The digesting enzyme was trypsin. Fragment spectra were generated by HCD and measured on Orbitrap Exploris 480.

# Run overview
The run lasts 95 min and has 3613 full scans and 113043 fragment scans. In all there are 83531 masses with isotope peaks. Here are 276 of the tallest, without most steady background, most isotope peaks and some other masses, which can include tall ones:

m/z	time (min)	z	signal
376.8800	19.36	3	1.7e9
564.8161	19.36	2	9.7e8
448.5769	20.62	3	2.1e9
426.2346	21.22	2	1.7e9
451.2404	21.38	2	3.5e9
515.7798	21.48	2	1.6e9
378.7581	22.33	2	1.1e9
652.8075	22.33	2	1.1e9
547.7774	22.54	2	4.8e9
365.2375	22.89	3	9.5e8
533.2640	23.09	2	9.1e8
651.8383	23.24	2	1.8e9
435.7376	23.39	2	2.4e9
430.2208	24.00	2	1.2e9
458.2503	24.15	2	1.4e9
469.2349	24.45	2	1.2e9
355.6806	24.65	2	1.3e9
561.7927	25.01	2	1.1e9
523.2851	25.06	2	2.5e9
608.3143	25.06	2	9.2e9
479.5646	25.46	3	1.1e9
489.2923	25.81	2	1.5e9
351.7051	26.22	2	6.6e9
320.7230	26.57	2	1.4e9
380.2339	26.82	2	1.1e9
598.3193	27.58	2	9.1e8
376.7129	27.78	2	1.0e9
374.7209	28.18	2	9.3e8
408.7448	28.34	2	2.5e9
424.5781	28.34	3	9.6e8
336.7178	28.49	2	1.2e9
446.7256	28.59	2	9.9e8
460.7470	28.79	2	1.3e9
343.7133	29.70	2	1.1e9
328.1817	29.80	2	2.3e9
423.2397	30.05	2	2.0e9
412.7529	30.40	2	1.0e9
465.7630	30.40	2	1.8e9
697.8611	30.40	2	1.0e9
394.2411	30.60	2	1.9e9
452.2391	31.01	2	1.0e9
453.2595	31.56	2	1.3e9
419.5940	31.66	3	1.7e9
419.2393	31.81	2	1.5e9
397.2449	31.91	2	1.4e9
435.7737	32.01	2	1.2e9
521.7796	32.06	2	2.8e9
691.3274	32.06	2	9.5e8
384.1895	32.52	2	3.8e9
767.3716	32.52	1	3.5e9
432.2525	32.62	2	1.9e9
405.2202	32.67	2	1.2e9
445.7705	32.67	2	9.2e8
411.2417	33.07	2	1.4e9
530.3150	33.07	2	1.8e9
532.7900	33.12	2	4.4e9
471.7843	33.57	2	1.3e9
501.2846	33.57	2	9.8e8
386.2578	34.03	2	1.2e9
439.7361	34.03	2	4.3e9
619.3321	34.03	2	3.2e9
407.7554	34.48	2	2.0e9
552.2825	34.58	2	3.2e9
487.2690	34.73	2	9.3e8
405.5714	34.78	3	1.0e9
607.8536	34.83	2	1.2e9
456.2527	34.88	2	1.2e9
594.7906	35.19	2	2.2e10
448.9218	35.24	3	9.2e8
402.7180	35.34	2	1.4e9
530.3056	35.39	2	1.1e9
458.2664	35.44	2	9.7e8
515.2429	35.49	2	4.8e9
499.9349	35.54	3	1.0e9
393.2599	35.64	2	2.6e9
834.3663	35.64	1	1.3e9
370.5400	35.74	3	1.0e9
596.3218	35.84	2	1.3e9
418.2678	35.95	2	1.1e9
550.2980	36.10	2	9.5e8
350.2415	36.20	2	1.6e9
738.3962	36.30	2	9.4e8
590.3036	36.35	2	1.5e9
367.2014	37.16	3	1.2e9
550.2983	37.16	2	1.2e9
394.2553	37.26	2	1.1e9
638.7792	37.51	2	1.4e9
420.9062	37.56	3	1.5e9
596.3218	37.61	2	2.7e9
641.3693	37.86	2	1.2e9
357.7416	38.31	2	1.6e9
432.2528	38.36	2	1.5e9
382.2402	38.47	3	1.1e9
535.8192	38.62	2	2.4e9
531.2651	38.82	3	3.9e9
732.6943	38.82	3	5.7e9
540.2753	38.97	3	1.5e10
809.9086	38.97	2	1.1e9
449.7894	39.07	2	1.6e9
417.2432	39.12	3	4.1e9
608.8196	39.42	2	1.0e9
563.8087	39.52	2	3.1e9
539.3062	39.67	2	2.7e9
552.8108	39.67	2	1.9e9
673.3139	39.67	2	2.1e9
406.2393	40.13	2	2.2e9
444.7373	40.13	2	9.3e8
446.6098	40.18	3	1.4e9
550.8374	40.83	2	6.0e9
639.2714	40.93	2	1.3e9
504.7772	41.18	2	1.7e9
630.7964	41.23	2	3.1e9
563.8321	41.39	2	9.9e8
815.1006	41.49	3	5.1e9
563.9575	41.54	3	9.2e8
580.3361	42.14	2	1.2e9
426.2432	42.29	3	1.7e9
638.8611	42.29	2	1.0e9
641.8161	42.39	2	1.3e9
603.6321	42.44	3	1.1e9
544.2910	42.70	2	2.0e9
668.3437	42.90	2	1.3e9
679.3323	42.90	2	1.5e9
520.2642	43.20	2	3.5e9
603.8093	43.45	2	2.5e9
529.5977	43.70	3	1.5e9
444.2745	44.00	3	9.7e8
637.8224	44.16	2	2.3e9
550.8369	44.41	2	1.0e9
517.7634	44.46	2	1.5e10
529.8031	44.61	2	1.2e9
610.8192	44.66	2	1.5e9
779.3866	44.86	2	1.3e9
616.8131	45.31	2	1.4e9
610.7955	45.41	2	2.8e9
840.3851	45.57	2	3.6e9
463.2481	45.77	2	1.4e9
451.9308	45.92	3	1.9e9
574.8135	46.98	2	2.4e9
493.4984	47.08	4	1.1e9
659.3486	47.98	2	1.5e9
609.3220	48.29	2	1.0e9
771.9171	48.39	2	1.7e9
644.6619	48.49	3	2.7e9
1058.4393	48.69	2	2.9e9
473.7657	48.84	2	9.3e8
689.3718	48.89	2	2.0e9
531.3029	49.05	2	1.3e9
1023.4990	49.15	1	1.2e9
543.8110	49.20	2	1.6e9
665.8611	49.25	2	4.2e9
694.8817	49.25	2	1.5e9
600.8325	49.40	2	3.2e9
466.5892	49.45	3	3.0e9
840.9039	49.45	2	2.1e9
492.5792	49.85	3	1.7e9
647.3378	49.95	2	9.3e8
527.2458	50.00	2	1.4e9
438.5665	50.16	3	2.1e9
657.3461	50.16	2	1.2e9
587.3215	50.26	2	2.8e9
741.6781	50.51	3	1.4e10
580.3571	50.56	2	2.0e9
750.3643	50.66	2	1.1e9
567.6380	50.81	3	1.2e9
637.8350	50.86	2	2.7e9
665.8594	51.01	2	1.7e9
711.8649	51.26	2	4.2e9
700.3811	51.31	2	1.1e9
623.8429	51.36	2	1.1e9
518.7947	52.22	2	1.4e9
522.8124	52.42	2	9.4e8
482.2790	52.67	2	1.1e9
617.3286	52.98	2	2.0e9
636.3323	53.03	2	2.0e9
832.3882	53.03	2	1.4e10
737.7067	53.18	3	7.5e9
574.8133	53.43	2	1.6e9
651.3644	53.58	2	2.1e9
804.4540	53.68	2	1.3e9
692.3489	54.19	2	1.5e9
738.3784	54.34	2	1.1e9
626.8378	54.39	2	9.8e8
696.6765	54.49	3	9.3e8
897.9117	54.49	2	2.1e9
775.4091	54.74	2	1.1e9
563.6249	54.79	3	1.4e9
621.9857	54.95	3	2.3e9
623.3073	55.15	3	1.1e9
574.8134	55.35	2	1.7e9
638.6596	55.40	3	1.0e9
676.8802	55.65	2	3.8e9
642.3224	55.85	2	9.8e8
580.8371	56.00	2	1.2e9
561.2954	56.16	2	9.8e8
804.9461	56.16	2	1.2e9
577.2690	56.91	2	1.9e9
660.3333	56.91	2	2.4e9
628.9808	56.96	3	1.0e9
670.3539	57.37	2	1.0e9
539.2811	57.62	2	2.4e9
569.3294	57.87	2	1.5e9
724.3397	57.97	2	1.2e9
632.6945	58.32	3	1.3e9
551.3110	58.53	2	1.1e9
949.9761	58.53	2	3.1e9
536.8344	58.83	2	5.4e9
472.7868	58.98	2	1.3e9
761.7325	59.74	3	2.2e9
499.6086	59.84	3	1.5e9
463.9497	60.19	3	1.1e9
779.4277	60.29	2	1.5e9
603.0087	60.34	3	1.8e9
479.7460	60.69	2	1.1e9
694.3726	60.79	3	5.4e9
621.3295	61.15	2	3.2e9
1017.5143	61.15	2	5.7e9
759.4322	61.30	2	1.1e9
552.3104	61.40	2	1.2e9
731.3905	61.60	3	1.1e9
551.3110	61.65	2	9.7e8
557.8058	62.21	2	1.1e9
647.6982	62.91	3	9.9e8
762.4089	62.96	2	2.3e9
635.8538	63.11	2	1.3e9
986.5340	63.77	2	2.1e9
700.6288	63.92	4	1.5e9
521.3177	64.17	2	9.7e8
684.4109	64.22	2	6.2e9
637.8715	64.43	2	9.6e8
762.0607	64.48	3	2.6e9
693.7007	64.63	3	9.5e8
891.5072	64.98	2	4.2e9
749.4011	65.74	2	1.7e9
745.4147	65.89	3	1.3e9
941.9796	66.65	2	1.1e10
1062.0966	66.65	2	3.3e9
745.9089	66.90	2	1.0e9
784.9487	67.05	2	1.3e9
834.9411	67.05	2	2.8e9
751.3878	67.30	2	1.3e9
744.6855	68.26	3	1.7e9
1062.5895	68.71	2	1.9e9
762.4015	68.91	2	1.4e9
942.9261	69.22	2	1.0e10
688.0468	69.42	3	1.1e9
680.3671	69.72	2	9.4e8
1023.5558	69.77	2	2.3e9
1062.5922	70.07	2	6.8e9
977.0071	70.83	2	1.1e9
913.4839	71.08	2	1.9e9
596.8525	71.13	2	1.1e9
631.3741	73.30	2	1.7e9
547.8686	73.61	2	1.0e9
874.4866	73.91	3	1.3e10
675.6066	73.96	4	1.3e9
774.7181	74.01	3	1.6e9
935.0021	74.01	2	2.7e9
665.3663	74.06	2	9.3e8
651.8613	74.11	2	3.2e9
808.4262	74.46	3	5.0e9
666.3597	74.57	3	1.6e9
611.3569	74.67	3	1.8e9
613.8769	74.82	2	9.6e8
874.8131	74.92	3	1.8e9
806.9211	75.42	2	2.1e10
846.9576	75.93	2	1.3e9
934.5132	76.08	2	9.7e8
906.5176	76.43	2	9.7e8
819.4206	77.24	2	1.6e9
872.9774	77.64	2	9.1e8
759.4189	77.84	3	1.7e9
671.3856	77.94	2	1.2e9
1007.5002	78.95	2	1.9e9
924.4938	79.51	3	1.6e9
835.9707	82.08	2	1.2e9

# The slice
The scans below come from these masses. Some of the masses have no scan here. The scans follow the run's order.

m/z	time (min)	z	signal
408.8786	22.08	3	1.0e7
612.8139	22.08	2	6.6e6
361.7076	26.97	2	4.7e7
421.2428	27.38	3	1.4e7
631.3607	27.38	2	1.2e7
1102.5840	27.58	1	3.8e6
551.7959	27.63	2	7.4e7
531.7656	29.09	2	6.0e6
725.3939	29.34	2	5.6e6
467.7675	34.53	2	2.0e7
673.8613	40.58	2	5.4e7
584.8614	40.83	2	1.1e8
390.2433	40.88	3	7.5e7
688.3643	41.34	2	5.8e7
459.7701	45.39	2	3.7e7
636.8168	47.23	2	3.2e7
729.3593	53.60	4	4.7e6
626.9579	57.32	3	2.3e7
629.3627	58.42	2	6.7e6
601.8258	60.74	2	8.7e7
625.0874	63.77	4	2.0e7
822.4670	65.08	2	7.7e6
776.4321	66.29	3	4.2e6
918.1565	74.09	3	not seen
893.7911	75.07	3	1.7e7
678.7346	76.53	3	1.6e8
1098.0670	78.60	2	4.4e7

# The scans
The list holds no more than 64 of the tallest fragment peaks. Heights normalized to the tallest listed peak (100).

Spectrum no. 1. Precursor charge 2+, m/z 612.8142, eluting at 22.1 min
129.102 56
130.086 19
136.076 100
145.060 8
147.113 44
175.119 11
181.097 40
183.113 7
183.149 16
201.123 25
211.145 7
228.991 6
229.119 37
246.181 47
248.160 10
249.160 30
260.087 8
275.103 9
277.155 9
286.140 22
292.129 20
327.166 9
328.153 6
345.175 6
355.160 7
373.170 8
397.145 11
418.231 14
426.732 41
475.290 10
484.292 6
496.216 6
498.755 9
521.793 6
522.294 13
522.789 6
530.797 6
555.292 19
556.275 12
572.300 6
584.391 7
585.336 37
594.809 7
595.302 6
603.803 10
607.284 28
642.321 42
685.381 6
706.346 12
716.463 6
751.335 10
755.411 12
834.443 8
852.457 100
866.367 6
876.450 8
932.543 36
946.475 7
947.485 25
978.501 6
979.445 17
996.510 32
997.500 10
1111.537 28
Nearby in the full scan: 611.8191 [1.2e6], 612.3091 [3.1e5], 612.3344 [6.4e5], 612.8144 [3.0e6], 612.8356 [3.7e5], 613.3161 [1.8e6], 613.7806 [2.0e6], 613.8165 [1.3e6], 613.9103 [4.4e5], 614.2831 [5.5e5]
Ion assignments: {"129.102": "y1-H2O", "130.086": "y1-NH3", "145.060": "internal-GS", "147.113": "y1", "183.149": "internal-PI-CO", "201.123": "a2", "211.145": "internal-PI", "229.119": "b2", "246.181": "y2", "260.087": "internal-DGS", "286.140": "b3", "345.175": "a4", "355.160": "b4-H2O", "373.170": "b4", "397.145": "internal-SHGD", "418.231": "y4", "426.732": "y8²⁺", "498.755": "y10²⁺", "555.292": "y5", "556.275": "y11²⁺", "603.803": "precursor-H2O²⁺", "607.284": "internal-PISHGD", "642.321": "y6", "755.411": "y7", "834.443": "y8-H2O", "852.457": "y8", "978.501": "y10-H2O", "979.445": "b10", "996.510": "y10", "1111.537": "y11"}
Rank 1: LDGSPISHGDVK
Confidence in the match: very strong

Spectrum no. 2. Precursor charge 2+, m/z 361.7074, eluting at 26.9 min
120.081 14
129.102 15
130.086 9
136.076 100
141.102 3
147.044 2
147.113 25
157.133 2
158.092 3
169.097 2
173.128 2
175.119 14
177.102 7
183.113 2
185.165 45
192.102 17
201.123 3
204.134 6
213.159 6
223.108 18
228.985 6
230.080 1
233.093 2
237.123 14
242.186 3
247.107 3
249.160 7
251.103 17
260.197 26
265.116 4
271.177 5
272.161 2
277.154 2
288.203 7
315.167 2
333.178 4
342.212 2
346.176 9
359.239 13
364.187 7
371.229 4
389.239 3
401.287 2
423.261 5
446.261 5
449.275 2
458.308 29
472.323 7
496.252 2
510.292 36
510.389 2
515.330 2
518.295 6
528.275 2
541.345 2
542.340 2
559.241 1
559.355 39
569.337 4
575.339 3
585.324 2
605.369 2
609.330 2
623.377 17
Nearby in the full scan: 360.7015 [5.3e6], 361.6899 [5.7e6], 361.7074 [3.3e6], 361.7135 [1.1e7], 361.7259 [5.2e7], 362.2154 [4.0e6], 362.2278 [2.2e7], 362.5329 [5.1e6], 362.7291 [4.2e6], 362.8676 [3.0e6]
Ion assignments: -
Rank 1: none found

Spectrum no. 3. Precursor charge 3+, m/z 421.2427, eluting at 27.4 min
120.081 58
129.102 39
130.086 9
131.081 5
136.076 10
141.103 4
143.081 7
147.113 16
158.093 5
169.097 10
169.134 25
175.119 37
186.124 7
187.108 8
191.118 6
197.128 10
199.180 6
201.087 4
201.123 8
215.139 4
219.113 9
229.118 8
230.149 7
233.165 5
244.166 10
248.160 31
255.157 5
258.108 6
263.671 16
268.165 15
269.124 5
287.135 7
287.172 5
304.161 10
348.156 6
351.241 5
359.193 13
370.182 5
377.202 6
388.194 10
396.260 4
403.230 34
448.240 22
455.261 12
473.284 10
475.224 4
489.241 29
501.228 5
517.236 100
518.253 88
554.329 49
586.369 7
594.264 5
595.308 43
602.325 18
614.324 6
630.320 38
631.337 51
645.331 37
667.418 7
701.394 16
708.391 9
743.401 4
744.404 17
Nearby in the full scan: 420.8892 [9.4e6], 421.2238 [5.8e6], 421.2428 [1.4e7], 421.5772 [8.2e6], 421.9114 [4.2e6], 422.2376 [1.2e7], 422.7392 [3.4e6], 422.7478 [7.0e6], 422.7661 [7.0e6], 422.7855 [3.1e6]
Ion assignments: {"120.081": "imm F", "129.102": "y1-H2O", "130.086": "y1-NH3", "131.081": "a2", "147.113": "y1", "230.149": "y2-H2O", "248.160": "y2", "268.165": "internal-PAV", "287.172": "b3", "348.156": "internal-FAE", "359.193": "y3-H2O", "377.202": "y3", "396.260": "internal-KPAV", "448.240": "y4", "455.261": "b5", "554.329": "b6", "595.308": "y5", "667.418": "b7", "708.391": "y6"}
Rank 1: TGKPAVIFAETK
Confidence in the match: very strong

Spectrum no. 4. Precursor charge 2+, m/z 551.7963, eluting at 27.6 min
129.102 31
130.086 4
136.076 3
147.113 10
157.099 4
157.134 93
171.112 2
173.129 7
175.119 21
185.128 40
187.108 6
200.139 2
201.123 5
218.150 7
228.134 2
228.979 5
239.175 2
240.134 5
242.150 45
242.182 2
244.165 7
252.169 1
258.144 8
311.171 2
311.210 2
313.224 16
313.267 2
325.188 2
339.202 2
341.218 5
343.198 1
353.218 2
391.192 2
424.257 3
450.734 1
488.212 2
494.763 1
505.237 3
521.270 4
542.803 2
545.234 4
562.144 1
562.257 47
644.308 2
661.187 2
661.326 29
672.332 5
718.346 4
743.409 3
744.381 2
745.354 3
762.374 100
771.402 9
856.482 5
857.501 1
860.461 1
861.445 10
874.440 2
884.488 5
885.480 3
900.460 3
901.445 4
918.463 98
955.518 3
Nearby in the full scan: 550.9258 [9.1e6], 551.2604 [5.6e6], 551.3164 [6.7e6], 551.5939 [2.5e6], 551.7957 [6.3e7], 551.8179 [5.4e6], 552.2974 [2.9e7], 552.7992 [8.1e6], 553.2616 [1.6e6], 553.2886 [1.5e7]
Ion assignments: {"157.134": "a2", "171.112": "internal-IG", "173.129": "internal-VT-CO", "175.119": "y1", "185.128": "b2", "201.123": "internal-VT", "240.134": "internal-GVT-H2O", "242.150": "b3", "258.144": "internal-GVT", "313.224": "a4", "341.218": "b4", "391.192": "y3", "424.257": "b5-H2O", "450.734": "y9-H2O²⁺", "488.212": "y4-NH3", "505.237": "y4", "545.234": "y5-NH3", "562.257": "y5", "661.326": "y6", "745.354": "y7-NH3", "762.374": "y7", "861.445": "y8", "900.460": "y9-H2O", "901.445": "y9-NH3", "918.463": "y9"}
Rank 1: AIGVTVGNTDR
Confidence in the match: very strong

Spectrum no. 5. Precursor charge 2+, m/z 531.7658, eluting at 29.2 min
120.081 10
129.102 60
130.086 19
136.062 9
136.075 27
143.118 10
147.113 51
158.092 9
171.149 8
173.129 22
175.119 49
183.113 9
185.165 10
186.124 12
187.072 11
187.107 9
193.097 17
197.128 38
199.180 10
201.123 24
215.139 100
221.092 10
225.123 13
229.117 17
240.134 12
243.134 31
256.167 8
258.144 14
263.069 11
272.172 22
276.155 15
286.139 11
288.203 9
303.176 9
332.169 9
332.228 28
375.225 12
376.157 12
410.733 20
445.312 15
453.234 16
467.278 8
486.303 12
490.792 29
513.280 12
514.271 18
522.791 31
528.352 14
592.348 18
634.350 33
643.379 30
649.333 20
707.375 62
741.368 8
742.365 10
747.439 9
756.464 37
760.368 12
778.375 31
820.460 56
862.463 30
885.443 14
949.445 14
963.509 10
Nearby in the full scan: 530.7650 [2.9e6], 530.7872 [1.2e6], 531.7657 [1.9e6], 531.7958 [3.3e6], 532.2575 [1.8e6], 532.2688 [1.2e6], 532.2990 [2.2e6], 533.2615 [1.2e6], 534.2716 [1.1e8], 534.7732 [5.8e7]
Ion assignments: {"143.118": "a2", "158.092": "y1-NH3", "175.119": "y1", "741.368": "b8-H2O", "885.443": "y9-CH4SO", "949.445": "y9"}
Rank 1: IGGDM(+15.99)VLGER
Confidence in the match: weak

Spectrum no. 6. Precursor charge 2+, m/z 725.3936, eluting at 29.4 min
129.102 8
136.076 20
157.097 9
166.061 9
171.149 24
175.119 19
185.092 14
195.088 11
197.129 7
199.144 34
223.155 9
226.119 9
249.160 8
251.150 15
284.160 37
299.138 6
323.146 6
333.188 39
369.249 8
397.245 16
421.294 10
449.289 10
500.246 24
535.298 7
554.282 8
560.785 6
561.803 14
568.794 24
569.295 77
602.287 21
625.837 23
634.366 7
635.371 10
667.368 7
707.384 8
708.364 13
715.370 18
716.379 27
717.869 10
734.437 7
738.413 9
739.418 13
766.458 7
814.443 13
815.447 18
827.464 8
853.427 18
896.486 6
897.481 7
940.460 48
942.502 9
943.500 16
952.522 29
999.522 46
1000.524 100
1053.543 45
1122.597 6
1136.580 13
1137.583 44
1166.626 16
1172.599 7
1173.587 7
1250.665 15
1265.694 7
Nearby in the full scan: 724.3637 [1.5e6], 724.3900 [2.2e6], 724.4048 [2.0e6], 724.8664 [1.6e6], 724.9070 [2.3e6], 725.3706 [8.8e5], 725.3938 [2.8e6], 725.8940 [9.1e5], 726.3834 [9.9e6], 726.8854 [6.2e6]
Ion assignments: {"157.097": "a2", "175.119": "y1", "185.092": "b2", "284.160": "b3", "369.249": "a4", "397.245": "b4", "554.282": "y4", "667.368": "y5", "853.427": "y7", "940.460": "y8", "1053.543": "y9", "1166.626": "y10", "1265.694": "y11"}
Rank 1: SPVILSGELHNQR
Confidence in the match: weak
Next best: SPIVLSGELHNQR - very weak
The order of two neighbouring residues is in doubt.

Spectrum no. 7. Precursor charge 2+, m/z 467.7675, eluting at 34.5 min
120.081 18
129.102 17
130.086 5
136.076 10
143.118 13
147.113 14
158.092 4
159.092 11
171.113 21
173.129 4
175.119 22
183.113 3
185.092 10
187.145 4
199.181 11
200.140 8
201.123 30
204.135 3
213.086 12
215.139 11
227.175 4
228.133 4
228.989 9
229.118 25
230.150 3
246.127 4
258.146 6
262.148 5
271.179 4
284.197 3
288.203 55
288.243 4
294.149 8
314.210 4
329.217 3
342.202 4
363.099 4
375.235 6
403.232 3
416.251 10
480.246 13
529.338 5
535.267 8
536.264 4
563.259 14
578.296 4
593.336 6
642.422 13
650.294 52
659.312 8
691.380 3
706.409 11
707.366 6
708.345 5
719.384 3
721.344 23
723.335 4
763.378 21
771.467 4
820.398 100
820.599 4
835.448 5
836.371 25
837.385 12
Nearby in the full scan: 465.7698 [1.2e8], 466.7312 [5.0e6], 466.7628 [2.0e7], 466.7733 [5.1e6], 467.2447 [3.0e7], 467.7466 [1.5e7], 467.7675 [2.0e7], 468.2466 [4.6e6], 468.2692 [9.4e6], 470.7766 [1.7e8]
Ion assignments: {"129.102": "y1-H2O", "130.086": "y1-NH3", "147.113": "y1", "201.123": "a2", "229.118": "b2", "230.150": "y2-CH4SO", "294.149": "y2", "314.210": "a3", "329.217": "y3-CH4SO", "342.202": "b3", "416.251": "y4-CH4SO", "480.246": "y4", "593.336": "y5", "642.422": "y6-CH4SO", "706.409": "y6", "835.448": "y7"}
Rank 1: VELISVM(+15.99)K
Confidence in the match: very strong

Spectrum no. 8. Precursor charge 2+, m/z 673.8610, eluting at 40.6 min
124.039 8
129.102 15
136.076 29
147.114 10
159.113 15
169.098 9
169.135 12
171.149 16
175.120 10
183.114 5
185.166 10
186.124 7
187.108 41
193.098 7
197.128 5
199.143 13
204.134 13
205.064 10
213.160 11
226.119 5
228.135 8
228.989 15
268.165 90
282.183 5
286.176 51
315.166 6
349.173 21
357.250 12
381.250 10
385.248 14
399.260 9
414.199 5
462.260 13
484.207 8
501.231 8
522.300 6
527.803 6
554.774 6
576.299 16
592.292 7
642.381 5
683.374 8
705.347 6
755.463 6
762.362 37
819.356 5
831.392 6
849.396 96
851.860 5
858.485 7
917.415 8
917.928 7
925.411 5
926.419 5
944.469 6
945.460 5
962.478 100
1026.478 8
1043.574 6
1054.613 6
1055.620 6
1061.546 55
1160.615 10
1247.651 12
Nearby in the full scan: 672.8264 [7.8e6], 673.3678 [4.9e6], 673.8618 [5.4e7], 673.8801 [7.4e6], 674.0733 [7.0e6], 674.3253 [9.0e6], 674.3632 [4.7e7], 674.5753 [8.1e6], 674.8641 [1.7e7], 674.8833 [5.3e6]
Ion assignments: -
Rank 1: unassigned

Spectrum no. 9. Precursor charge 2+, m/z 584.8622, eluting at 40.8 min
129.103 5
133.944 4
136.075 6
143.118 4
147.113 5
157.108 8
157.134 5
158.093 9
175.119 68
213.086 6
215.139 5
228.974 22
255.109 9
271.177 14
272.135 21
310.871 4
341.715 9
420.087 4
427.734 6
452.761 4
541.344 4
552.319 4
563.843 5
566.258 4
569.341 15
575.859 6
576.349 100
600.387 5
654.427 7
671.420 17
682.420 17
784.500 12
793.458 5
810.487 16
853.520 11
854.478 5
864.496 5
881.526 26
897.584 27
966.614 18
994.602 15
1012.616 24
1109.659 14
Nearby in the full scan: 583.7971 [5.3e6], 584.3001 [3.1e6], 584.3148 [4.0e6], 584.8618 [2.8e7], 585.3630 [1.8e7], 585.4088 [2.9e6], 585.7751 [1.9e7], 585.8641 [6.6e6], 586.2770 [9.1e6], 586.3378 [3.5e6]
Ion assignments: {"157.108": "y1-H2O", "158.093": "y1-NH3", "175.119": "y1", "255.109": "b2-NH3", "271.177": "y2-NH3", "272.135": "b2", "341.715": "b6²⁺", "541.344": "a5", "552.319": "b5-NH3", "569.341": "b5", "575.859": "precursor-H2O²⁺", "576.349": "precursor-NH3²⁺", "600.387": "y5", "654.427": "a6", "671.420": "y6", "682.420": "b6", "784.500": "y7", "793.458": "b7-NH3", "810.487": "b7", "853.520": "a8", "864.496": "b8-NH3", "881.526": "b8", "897.584": "y8", "966.614": "a9", "994.602": "b9", "1012.616": "y9"}
Rank 1: RDLLAIQAIR
Confidence in the match: very strong

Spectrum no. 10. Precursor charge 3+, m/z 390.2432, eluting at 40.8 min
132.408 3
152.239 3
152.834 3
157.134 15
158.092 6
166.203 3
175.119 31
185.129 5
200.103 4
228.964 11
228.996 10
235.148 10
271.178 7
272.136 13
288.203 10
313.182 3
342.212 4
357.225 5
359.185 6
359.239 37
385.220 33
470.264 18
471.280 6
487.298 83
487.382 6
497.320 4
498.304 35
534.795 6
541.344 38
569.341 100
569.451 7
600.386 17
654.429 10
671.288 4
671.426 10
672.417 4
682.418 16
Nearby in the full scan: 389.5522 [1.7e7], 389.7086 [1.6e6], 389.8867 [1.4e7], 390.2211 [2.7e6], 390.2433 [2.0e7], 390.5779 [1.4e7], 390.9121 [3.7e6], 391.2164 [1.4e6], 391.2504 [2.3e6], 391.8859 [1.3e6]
The same neutral mass as scan 9, at another charge and at about the same time. The peaks in common include that scan's b2, b5, b6, y1, y5 and y6.
Ion assignments: {"157.134": "internal-LA-CO", "158.092": "y1-NH3", "175.119": "y1", "185.129": "internal-LA", "200.103": "internal-QA", "271.178": "y2-NH3", "272.136": "b2", "288.203": "y2", "342.212": "y3-NH3", "357.225": "a3", "359.239": "y3", "385.220": "b3", "487.298": "y4", "498.304": "b4", "541.344": "a5", "569.341": "b5", "600.386": "y5", "654.429": "a6", "671.426": "y6", "682.418": "b6"}
Rank 1: RDLLAIQAIR
Confidence in the match: very strong

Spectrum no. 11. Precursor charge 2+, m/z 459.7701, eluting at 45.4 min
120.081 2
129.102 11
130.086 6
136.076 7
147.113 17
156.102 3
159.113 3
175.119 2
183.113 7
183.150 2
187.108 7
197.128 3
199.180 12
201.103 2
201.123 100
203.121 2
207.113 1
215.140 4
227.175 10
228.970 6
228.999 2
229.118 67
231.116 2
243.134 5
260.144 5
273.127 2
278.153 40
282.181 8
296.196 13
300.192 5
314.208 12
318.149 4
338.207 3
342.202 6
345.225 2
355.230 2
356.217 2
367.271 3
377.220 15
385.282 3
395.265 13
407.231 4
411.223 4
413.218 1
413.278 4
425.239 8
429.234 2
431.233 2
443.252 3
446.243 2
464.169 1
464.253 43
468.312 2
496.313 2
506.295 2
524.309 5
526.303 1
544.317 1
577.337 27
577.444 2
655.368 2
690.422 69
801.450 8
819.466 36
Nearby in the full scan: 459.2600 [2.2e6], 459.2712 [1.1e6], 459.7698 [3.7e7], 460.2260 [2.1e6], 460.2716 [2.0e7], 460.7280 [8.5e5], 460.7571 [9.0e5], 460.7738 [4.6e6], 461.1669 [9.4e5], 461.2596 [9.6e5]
Against scan 7, the neutral mass is about 15.99 Da lighter. Shared peaks include scan 7's b2, b3 and y1. Moved by the same mass: that scan's y2 to 278.153, y4 to 464.253, y5 to 577.337, y6 to 690.422, y7 to 819.466.
Ion assignments: {"129.102": "y1-H2O", "130.086": "y1-NH3", "147.113": "y1", "159.113": "internal-SV-CO", "187.108": "internal-SV", "199.180": "internal-LI-CO", "201.123": "a2", "203.121": "internal-VM-CO", "215.140": "internal-EL-CO", "227.175": "internal-LI", "229.118": "b2", "231.116": "internal-VM", "243.134": "internal-EL", "260.144": "y2-H2O", "278.153": "y2", "282.181": "internal-ISV-H2O", "300.192": "internal-ISV", "314.208": "a3", "318.149": "internal-SVM", "338.207": "internal-ELI-H2O", "342.202": "b3", "356.217": "internal-ELI", "377.220": "y3", "413.278": "internal-LISV", "431.233": "internal-ISVM", "443.252": "internal-ELIS", "446.243": "y4-H2O", "464.253": "y4", "524.309": "b5-H2O", "577.337": "y5", "690.422": "y6", "801.450": "y7-H2O", "819.466": "y7"}
Rank 1: VELISVMK
Confidence in the match: very strong

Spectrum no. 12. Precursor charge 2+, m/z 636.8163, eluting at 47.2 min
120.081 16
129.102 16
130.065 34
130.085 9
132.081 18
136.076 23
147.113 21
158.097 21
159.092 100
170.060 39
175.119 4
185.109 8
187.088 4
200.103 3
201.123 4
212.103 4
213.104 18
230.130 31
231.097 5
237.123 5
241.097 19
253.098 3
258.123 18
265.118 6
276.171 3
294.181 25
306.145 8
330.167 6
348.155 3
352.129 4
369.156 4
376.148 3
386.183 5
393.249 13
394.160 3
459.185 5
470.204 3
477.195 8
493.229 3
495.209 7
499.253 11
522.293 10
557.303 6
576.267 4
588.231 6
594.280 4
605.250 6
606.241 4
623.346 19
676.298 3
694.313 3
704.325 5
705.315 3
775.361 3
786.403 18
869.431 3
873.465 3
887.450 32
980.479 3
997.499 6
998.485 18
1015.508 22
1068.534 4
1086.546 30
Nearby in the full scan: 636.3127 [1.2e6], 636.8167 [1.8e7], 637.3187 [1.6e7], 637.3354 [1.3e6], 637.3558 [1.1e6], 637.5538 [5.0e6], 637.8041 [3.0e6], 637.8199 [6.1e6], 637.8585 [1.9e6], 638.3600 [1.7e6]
Ion assignments: {"120.081": "imm F", "129.102": "y1-H2O", "130.085": "y1-NH3", "136.076": "imm Y", "147.113": "y1", "159.092": "imm W", "200.103": "internal-AQ", "230.130": "a2", "231.097": "internal-TE", "237.123": "internal-TY-CO", "258.123": "b2", "265.118": "internal-TY", "276.171": "y2-H2O", "294.181": "y2", "330.167": "internal-TEV", "369.156": "b3-NH3", "376.148": "internal-YTE-H2O", "386.183": "b3", "393.249": "y3", "394.160": "internal-YTE", "470.204": "b4-NH3", "493.229": "internal-YTEV", "495.209": "internal-TYTE", "499.253": "y8-H2O²⁺", "522.293": "y4", "786.403": "y6", "887.450": "y7", "997.499": "y8-H2O", "998.485": "y8-NH3", "1015.508": "y8", "1068.534": "y9-H2O", "1086.546": "y9"}
Rank 1: WAQTYTEVFK
Confidence in the match: very strong

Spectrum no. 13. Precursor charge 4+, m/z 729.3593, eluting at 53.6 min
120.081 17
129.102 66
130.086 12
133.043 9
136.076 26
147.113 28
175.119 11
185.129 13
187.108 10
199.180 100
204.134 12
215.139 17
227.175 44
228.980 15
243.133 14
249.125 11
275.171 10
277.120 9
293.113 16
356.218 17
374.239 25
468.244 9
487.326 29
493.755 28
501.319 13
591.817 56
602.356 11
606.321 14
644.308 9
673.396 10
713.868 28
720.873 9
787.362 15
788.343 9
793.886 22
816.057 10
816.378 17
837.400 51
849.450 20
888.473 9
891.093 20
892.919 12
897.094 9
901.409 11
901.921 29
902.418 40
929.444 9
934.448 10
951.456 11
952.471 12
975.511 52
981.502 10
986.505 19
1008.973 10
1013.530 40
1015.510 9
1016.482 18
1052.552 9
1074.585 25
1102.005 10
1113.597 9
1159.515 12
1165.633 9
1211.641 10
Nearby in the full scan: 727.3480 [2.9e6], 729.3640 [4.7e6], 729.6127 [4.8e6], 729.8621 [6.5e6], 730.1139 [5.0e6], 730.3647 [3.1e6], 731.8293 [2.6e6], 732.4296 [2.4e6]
Ion assignments: -
Rank 1: no reliable match

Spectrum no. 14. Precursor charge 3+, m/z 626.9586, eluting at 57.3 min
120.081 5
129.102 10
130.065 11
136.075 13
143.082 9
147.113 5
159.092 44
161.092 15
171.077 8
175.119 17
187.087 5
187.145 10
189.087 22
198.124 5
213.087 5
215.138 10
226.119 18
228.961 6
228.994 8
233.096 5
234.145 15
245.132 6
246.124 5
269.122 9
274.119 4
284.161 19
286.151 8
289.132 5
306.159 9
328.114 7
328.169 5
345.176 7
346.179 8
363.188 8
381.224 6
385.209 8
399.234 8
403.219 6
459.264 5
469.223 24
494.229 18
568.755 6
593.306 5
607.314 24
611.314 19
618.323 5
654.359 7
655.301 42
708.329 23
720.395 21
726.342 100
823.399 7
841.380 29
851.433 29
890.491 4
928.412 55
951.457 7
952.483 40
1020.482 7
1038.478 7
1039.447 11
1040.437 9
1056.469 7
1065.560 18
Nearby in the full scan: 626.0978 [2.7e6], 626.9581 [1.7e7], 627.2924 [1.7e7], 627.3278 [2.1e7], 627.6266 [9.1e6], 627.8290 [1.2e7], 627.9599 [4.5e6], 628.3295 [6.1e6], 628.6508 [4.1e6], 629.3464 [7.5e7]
Ion assignments: {"136.075": "imm Y", "159.092": "imm W", "175.119": "y1", "198.124": "internal-PQ-CO", "213.087": "internal-PD", "226.119": "internal-PQ", "246.124": "internal-SW-CO", "269.122": "b2-NH3", "274.119": "internal-SW", "286.151": "b2", "289.132": "y2-NH3", "306.159": "y2", "328.114": "internal-PDD", "381.224": "b3-H2O", "399.234": "b3", "469.223": "y3", "568.755": "y8-NH3²⁺", "593.306": "b5-H2O", "611.314": "b5", "655.301": "y4", "708.329": "b6-H2O", "726.342": "b6", "823.399": "b7", "841.380": "y5", "928.412": "y6", "951.457": "b8", "1020.482": "b9-H2O", "1038.478": "b9", "1039.447": "y7-NH3", "1056.469": "y7"}
Rank 1: ERIPDDPQSWWYMR
Confidence in the match: very strong
Likely co-fragmented peptide: STLTMIIMESK, charge 2, m/z 627.33; its peaks: y1 147.113, b2 189.087, y2 234.145, y3 363.188, b4 403.219, y4 494.229, y5 607.314, y6 720.395, y7 851.433, y8 952.483

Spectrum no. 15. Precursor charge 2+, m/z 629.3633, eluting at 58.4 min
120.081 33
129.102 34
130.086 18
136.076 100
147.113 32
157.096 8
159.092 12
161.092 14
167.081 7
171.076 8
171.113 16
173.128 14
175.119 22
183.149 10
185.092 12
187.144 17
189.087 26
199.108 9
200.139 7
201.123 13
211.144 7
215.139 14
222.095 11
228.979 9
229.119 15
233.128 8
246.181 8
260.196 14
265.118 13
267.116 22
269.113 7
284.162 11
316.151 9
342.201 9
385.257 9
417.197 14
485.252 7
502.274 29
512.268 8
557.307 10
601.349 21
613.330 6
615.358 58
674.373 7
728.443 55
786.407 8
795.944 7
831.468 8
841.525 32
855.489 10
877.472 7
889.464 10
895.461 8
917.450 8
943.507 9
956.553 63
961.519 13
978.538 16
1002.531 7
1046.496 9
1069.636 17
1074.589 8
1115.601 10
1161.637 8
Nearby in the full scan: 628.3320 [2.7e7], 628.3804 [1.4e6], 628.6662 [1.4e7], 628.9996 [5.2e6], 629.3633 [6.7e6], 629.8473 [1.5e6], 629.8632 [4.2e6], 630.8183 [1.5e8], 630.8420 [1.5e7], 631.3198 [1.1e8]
Ion assignments: {"161.092": "a2", "171.076": "b2-H2O", "175.119": "y1", "189.087": "b2", "284.162": "b3-H2O", "316.151": "internal-SID", "342.201": "internal-IDL", "417.197": "b4", "485.252": "y4-NH3", "502.274": "y4", "512.268": "b5-H2O", "615.358": "y5", "728.443": "y6", "841.525": "y7", "956.553": "y8", "1069.636": "y9"}
Rank 1: TSIDLLINVNR
Confidence in the match: very strong

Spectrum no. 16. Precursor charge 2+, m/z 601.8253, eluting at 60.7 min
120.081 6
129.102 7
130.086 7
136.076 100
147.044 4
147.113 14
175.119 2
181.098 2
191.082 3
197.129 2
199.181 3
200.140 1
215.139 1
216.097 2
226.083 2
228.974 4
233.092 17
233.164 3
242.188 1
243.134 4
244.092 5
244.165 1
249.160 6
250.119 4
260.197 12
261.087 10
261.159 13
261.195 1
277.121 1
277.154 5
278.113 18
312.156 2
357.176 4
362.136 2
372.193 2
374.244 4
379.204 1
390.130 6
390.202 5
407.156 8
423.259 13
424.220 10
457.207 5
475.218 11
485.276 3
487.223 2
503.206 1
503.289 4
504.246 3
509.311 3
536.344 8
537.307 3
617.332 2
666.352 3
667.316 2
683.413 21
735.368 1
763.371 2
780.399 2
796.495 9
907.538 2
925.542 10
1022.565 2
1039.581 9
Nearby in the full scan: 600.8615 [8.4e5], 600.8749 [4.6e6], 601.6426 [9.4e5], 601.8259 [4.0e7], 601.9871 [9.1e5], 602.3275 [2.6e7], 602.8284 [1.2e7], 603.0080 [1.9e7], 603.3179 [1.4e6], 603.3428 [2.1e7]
Ion assignments: {"120.081": "imm F", "129.102": "y1-H2O", "130.086": "y1-NH3", "136.076": "imm Y", "147.113": "y1", "215.139": "internal-EI-CO", "216.097": "internal-NE-CO", "226.083": "internal-NE-H2O", "233.164": "internal-IF-CO", "242.188": "y2-H2O", "243.134": "internal-EI", "244.092": "internal-NE", "249.160": "internal-LY-CO", "250.119": "a2", "260.197": "y2", "261.087": "b2-NH3", "261.159": "internal-IF", "277.154": "internal-LY", "278.113": "b2", "357.176": "internal-NEI", "372.193": "internal-EIF-H2O", "374.244": "internal-IFL", "390.130": "b3-NH3", "390.202": "internal-EIF", "407.156": "b3", "423.259": "y3", "424.220": "internal-FLY", "503.289": "internal-EIFL", "504.246": "internal-NEIF", "536.344": "y4", "537.307": "internal-IFLY", "683.413": "y5", "763.371": "b6-NH3", "780.399": "b6", "796.495": "y6", "925.542": "y7", "1022.565": "y8-NH3", "1039.581": "y8"}
Rank 1: YNEIFLYIK
Confidence in the match: very strong

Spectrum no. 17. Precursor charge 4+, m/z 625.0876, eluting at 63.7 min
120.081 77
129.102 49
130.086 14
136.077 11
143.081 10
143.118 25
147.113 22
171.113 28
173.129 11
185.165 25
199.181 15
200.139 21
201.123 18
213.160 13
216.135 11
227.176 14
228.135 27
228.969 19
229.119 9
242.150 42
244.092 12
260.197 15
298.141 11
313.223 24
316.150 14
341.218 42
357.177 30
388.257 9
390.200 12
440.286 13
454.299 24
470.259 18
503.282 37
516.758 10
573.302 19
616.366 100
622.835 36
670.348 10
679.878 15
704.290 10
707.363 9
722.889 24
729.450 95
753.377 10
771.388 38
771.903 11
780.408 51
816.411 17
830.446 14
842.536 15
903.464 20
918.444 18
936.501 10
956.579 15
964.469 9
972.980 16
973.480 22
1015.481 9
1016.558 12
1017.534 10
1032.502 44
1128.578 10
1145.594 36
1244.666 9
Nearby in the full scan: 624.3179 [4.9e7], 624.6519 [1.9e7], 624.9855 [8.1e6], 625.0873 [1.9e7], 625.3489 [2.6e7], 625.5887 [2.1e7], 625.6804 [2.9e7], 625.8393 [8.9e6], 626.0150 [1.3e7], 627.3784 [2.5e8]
Ion assignments: {"120.081": "imm F", "129.102": "y1-H2O", "130.086": "y1-NH3", "143.118": "a2", "147.113": "y1", "171.113": "b2", "228.135": "internal-GAV", "242.150": "b3", "244.092": "internal-GAD", "313.223": "a4", "316.150": "y3-NH3", "341.218": "b4", "357.177": "internal-NVE(+14.02)", "390.200": "y4", "440.286": "b5", "573.302": "y10²⁺", "771.903": "y14-NH3²⁺", "780.408": "y14²⁺", "903.464": "y8", "1016.558": "y9", "1145.594": "y10"}
Rank 1: LGAVVVGENVE(+14.02)SLAELSFK(+14.02)HGADK
Confidence in the match: very weak

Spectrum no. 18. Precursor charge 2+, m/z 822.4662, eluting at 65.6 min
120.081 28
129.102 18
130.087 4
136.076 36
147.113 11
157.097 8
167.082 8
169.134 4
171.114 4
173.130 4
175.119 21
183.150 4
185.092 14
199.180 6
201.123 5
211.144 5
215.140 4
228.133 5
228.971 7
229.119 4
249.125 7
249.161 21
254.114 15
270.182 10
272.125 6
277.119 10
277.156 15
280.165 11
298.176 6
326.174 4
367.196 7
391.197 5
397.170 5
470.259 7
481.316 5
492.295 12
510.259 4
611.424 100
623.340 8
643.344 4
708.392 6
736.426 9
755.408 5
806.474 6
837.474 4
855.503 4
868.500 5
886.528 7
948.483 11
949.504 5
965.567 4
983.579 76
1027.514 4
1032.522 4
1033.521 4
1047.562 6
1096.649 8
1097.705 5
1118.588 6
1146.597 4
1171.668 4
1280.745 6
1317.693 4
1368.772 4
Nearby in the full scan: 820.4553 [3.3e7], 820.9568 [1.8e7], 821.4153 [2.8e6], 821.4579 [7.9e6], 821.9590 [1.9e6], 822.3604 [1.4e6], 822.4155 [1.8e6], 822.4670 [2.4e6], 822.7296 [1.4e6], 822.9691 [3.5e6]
Ion assignments: {"129.102": "y1-H2O", "130.087": "y1-NH3", "136.076": "imm Y", "147.113": "y1", "249.161": "a2", "254.114": "internal-SPS-H2O", "272.125": "internal-SPS", "277.156": "b2", "280.165": "internal-PSI-H2O", "298.176": "internal-PSI", "397.170": "internal-PPSD", "492.295": "y9²⁺", "510.259": "internal-PPSDL", "623.340": "internal-PPSDLL", "643.344": "b6-H2O", "868.500": "y8-H2O", "886.528": "y8", "965.567": "y9-H2O", "983.579": "y9", "1096.649": "y10", "1280.745": "y12"}
Rank 1: LYSPSIPPSDLLLTK
Confidence in the match: strong

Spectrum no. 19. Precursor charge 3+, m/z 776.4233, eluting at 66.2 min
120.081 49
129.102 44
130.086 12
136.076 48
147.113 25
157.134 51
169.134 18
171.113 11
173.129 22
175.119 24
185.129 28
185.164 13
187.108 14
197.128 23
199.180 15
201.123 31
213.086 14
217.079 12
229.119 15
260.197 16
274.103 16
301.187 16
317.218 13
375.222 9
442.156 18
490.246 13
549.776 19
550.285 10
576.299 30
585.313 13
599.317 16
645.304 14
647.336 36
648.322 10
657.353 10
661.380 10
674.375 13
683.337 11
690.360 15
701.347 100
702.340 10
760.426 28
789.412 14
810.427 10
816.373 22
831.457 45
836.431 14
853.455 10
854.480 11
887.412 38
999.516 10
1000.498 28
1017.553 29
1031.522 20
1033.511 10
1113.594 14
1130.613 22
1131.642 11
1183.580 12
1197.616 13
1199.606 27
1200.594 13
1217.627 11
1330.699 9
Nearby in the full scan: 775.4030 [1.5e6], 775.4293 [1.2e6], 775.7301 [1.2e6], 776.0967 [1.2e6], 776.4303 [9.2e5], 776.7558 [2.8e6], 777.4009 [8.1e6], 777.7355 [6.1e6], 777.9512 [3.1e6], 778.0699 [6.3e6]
Ion assignments: {"129.102": "y1-H2O", "130.086": "y1-NH3", "136.076": "imm Y", "147.113": "y1", "169.134": "a2", "197.128": "b2", "260.197": "y2", "317.218": "y3", "576.299": "y6", "647.336": "y7", "760.426": "y8", "831.457": "y9", "999.516": "b9", "1017.553": "y11"}
Rank 1: VPDPVKAEYPVISVALAGSDGLK selected as M+2
Confidence in the match: strong

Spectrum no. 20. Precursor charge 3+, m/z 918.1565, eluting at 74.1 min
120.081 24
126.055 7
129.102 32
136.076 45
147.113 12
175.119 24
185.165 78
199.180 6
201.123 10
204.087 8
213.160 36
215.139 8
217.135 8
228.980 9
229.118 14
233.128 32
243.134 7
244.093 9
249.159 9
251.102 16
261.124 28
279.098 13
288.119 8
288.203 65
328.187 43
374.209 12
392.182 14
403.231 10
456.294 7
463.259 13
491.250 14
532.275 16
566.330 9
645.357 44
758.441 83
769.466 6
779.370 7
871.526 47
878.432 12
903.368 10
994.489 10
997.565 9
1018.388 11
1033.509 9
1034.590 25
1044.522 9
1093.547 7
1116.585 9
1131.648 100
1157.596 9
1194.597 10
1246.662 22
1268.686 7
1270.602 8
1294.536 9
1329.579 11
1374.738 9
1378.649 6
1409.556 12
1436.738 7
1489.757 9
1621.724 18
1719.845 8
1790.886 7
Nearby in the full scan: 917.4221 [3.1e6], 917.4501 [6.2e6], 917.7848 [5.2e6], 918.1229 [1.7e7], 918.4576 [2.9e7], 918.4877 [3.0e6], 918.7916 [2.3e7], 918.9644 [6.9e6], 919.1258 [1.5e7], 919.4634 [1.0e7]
Ion assignments: {"136.076": "imm Y", "175.119": "y1", "288.203": "y2", "456.294": "y4", "769.466": "y7", "997.565": "y9", "1034.590": "y19²⁺", "1044.522": "b9", "1157.596": "b10", "1268.686": "y12"}
Rank 1: LAYAEHPYVIVEVDGVEVDVVPALR
Confidence in the match: strong

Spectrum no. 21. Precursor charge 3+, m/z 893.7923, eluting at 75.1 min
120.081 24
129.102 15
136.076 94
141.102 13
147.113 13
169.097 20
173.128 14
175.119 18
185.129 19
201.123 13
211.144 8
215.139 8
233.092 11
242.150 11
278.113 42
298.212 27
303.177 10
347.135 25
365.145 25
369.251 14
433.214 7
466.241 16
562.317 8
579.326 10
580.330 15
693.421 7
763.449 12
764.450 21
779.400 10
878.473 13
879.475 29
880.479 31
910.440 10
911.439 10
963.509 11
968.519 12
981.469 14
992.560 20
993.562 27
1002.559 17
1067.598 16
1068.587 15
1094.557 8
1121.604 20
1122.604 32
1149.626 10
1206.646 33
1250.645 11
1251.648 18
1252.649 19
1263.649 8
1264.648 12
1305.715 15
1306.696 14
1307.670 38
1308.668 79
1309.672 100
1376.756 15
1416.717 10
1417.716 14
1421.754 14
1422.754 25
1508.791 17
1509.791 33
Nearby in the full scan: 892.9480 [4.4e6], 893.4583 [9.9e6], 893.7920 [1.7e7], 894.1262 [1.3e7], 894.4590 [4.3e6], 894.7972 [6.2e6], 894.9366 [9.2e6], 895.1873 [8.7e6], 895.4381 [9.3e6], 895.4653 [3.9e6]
Ion assignments: {"120.081": "imm F", "129.102": "y1-H2O", "136.076": "imm Y", "147.113": "y1", "215.139": "b2", "779.400": "y7", "910.440": "y8", "911.439": "y8+i", "968.519": "b9", "981.469": "y9", "1067.598": "b10", "1094.557": "y10", "1416.717": "b13", "1417.716": "b13+i"}
Rank 1: LTLFGEHAVVYGEPAIAMAISETMK selected as M+1
Confidence in the match: strong

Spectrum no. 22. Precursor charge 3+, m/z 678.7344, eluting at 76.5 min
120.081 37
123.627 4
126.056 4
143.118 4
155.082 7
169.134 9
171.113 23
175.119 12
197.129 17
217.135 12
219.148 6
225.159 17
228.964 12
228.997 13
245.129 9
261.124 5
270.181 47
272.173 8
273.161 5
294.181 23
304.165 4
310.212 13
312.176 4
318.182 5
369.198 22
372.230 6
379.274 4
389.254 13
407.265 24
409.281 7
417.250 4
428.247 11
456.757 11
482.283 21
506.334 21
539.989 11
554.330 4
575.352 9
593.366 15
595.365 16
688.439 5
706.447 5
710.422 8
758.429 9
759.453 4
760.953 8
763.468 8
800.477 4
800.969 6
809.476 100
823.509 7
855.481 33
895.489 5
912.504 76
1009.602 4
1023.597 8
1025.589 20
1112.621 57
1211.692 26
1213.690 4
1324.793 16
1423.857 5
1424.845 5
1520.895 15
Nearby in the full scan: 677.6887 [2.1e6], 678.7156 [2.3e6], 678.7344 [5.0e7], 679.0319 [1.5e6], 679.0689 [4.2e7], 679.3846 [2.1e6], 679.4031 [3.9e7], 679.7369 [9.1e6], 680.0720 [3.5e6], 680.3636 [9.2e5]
Ion assignments: {"120.081": "imm F", "143.118": "a2", "155.082": "internal-GP", "169.134": "internal-PV-CO", "171.113": "b2", "175.119": "y1", "197.129": "internal-PV", "217.135": "internal-FP-CO", "245.129": "internal-FP", "261.124": "internal-PY", "270.181": "b3", "294.181": "internal-PPV", "304.165": "internal-GVF", "310.212": "internal-PVL", "312.176": "y2", "369.198": "y3", "389.254": "a4", "407.265": "internal-PPVL", "409.281": "internal-PVLV", "417.250": "b4", "428.247": "y7²⁺", "456.757": "y8²⁺", "482.283": "y4", "506.334": "internal-PPVLV", "593.366": "internal-PPVLVS", "595.365": "y5", "710.422": "b7", "758.429": "y6", "760.953": "y14²⁺", "800.477": "y15-H2O²⁺", "800.969": "y15-NH3²⁺", "809.476": "y15²⁺", "823.509": "b8", "855.481": "y7", "895.489": "y8-NH3", "912.504": "y8", "1009.602": "b10", "1025.589": "y9", "1112.621": "y10", "1211.692": "y11", "1423.857": "y13", "1520.895": "y14"}
Rank 1: LGVFPPVLVSIGPYLLGHR
Confidence in the match: very strong

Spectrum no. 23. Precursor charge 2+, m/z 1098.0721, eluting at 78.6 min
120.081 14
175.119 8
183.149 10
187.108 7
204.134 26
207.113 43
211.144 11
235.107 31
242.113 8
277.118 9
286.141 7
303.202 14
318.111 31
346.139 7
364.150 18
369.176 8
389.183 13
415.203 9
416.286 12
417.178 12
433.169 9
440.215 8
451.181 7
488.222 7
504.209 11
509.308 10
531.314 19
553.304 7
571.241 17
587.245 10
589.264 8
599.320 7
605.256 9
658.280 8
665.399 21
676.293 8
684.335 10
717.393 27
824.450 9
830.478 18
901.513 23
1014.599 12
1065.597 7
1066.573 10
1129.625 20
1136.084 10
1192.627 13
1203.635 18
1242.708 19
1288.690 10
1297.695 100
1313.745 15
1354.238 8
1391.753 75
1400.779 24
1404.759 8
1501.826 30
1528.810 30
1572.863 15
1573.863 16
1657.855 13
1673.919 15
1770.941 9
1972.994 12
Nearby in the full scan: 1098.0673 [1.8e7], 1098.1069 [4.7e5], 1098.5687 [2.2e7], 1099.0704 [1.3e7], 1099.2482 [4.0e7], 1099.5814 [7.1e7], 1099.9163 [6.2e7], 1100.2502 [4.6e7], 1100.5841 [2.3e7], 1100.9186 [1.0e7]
Ion assignments: {"120.081": "imm F", "187.108": "y2-NH3", "204.134": "y2", "207.113": "a2", "235.107": "b2", "277.118": "internal-FE", "303.202": "y3", "346.139": "b3-H2O", "364.150": "b3", "416.286": "y4", "433.169": "b4-H2O", "451.181": "b4", "504.209": "b5-H2O", "531.314": "y5", "605.256": "b6-H2O", "676.293": "b7-H2O", "717.393": "y6", "830.478": "y7", "901.513": "y8", "1014.599": "y9", "1129.625": "y10", "1242.708": "y11", "1313.745": "y12", "1400.779": "y13", "1501.826": "y14", "1572.863": "y15", "1573.863": "y15+i", "1673.919": "y16"}
Rank 1: SFESATATSAIDIALWDLVGK
Confidence in the match: strong

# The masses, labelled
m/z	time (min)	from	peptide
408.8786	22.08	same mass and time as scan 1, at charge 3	LDGSPISHGDVK
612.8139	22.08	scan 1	LDGSPISHGDVK
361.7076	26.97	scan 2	no label
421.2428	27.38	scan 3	TGKPAVIFAETK
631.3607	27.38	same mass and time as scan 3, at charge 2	TGKPAVIFAETK
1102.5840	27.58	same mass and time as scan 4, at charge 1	AIGVTVGNTDR
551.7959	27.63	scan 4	AIGVTVGNTDR
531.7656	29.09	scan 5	IGGDM(+15.99)VLGER (uncertain)
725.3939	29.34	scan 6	SPVILSGELHNQR (only a guess)
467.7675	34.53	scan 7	VELISVM(+15.99)K
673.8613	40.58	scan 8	no label
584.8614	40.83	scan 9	RDLLAIQAIR
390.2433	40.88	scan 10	RDLLAIQAIR
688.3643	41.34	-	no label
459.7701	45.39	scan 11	VELISVMK
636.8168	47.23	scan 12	WAQTYTEVFK
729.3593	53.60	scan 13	no label
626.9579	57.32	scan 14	ERIPDDPQSWWYMR
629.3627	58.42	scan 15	TSIDLLINVNR
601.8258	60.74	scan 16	YNEIFLYIK
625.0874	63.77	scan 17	LGAVVVGENVE(+14.02)SLAELSFK(+14.02)HGADK (only a guess)
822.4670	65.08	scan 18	LYSPSIPPSDLLLTK
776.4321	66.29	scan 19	VPDPVKAEYPVISVALAGSDGLK selected as M+2
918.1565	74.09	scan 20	LAYAEHPYVIVEVDGVEVDVVPALR
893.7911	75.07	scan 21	LTLFGEHAVVYGEPAIAMAISETMK selected as M+1
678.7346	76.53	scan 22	LGVFPPVLVSIGPYLLGHR
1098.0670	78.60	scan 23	SFESATATSAIDIALWDLVGK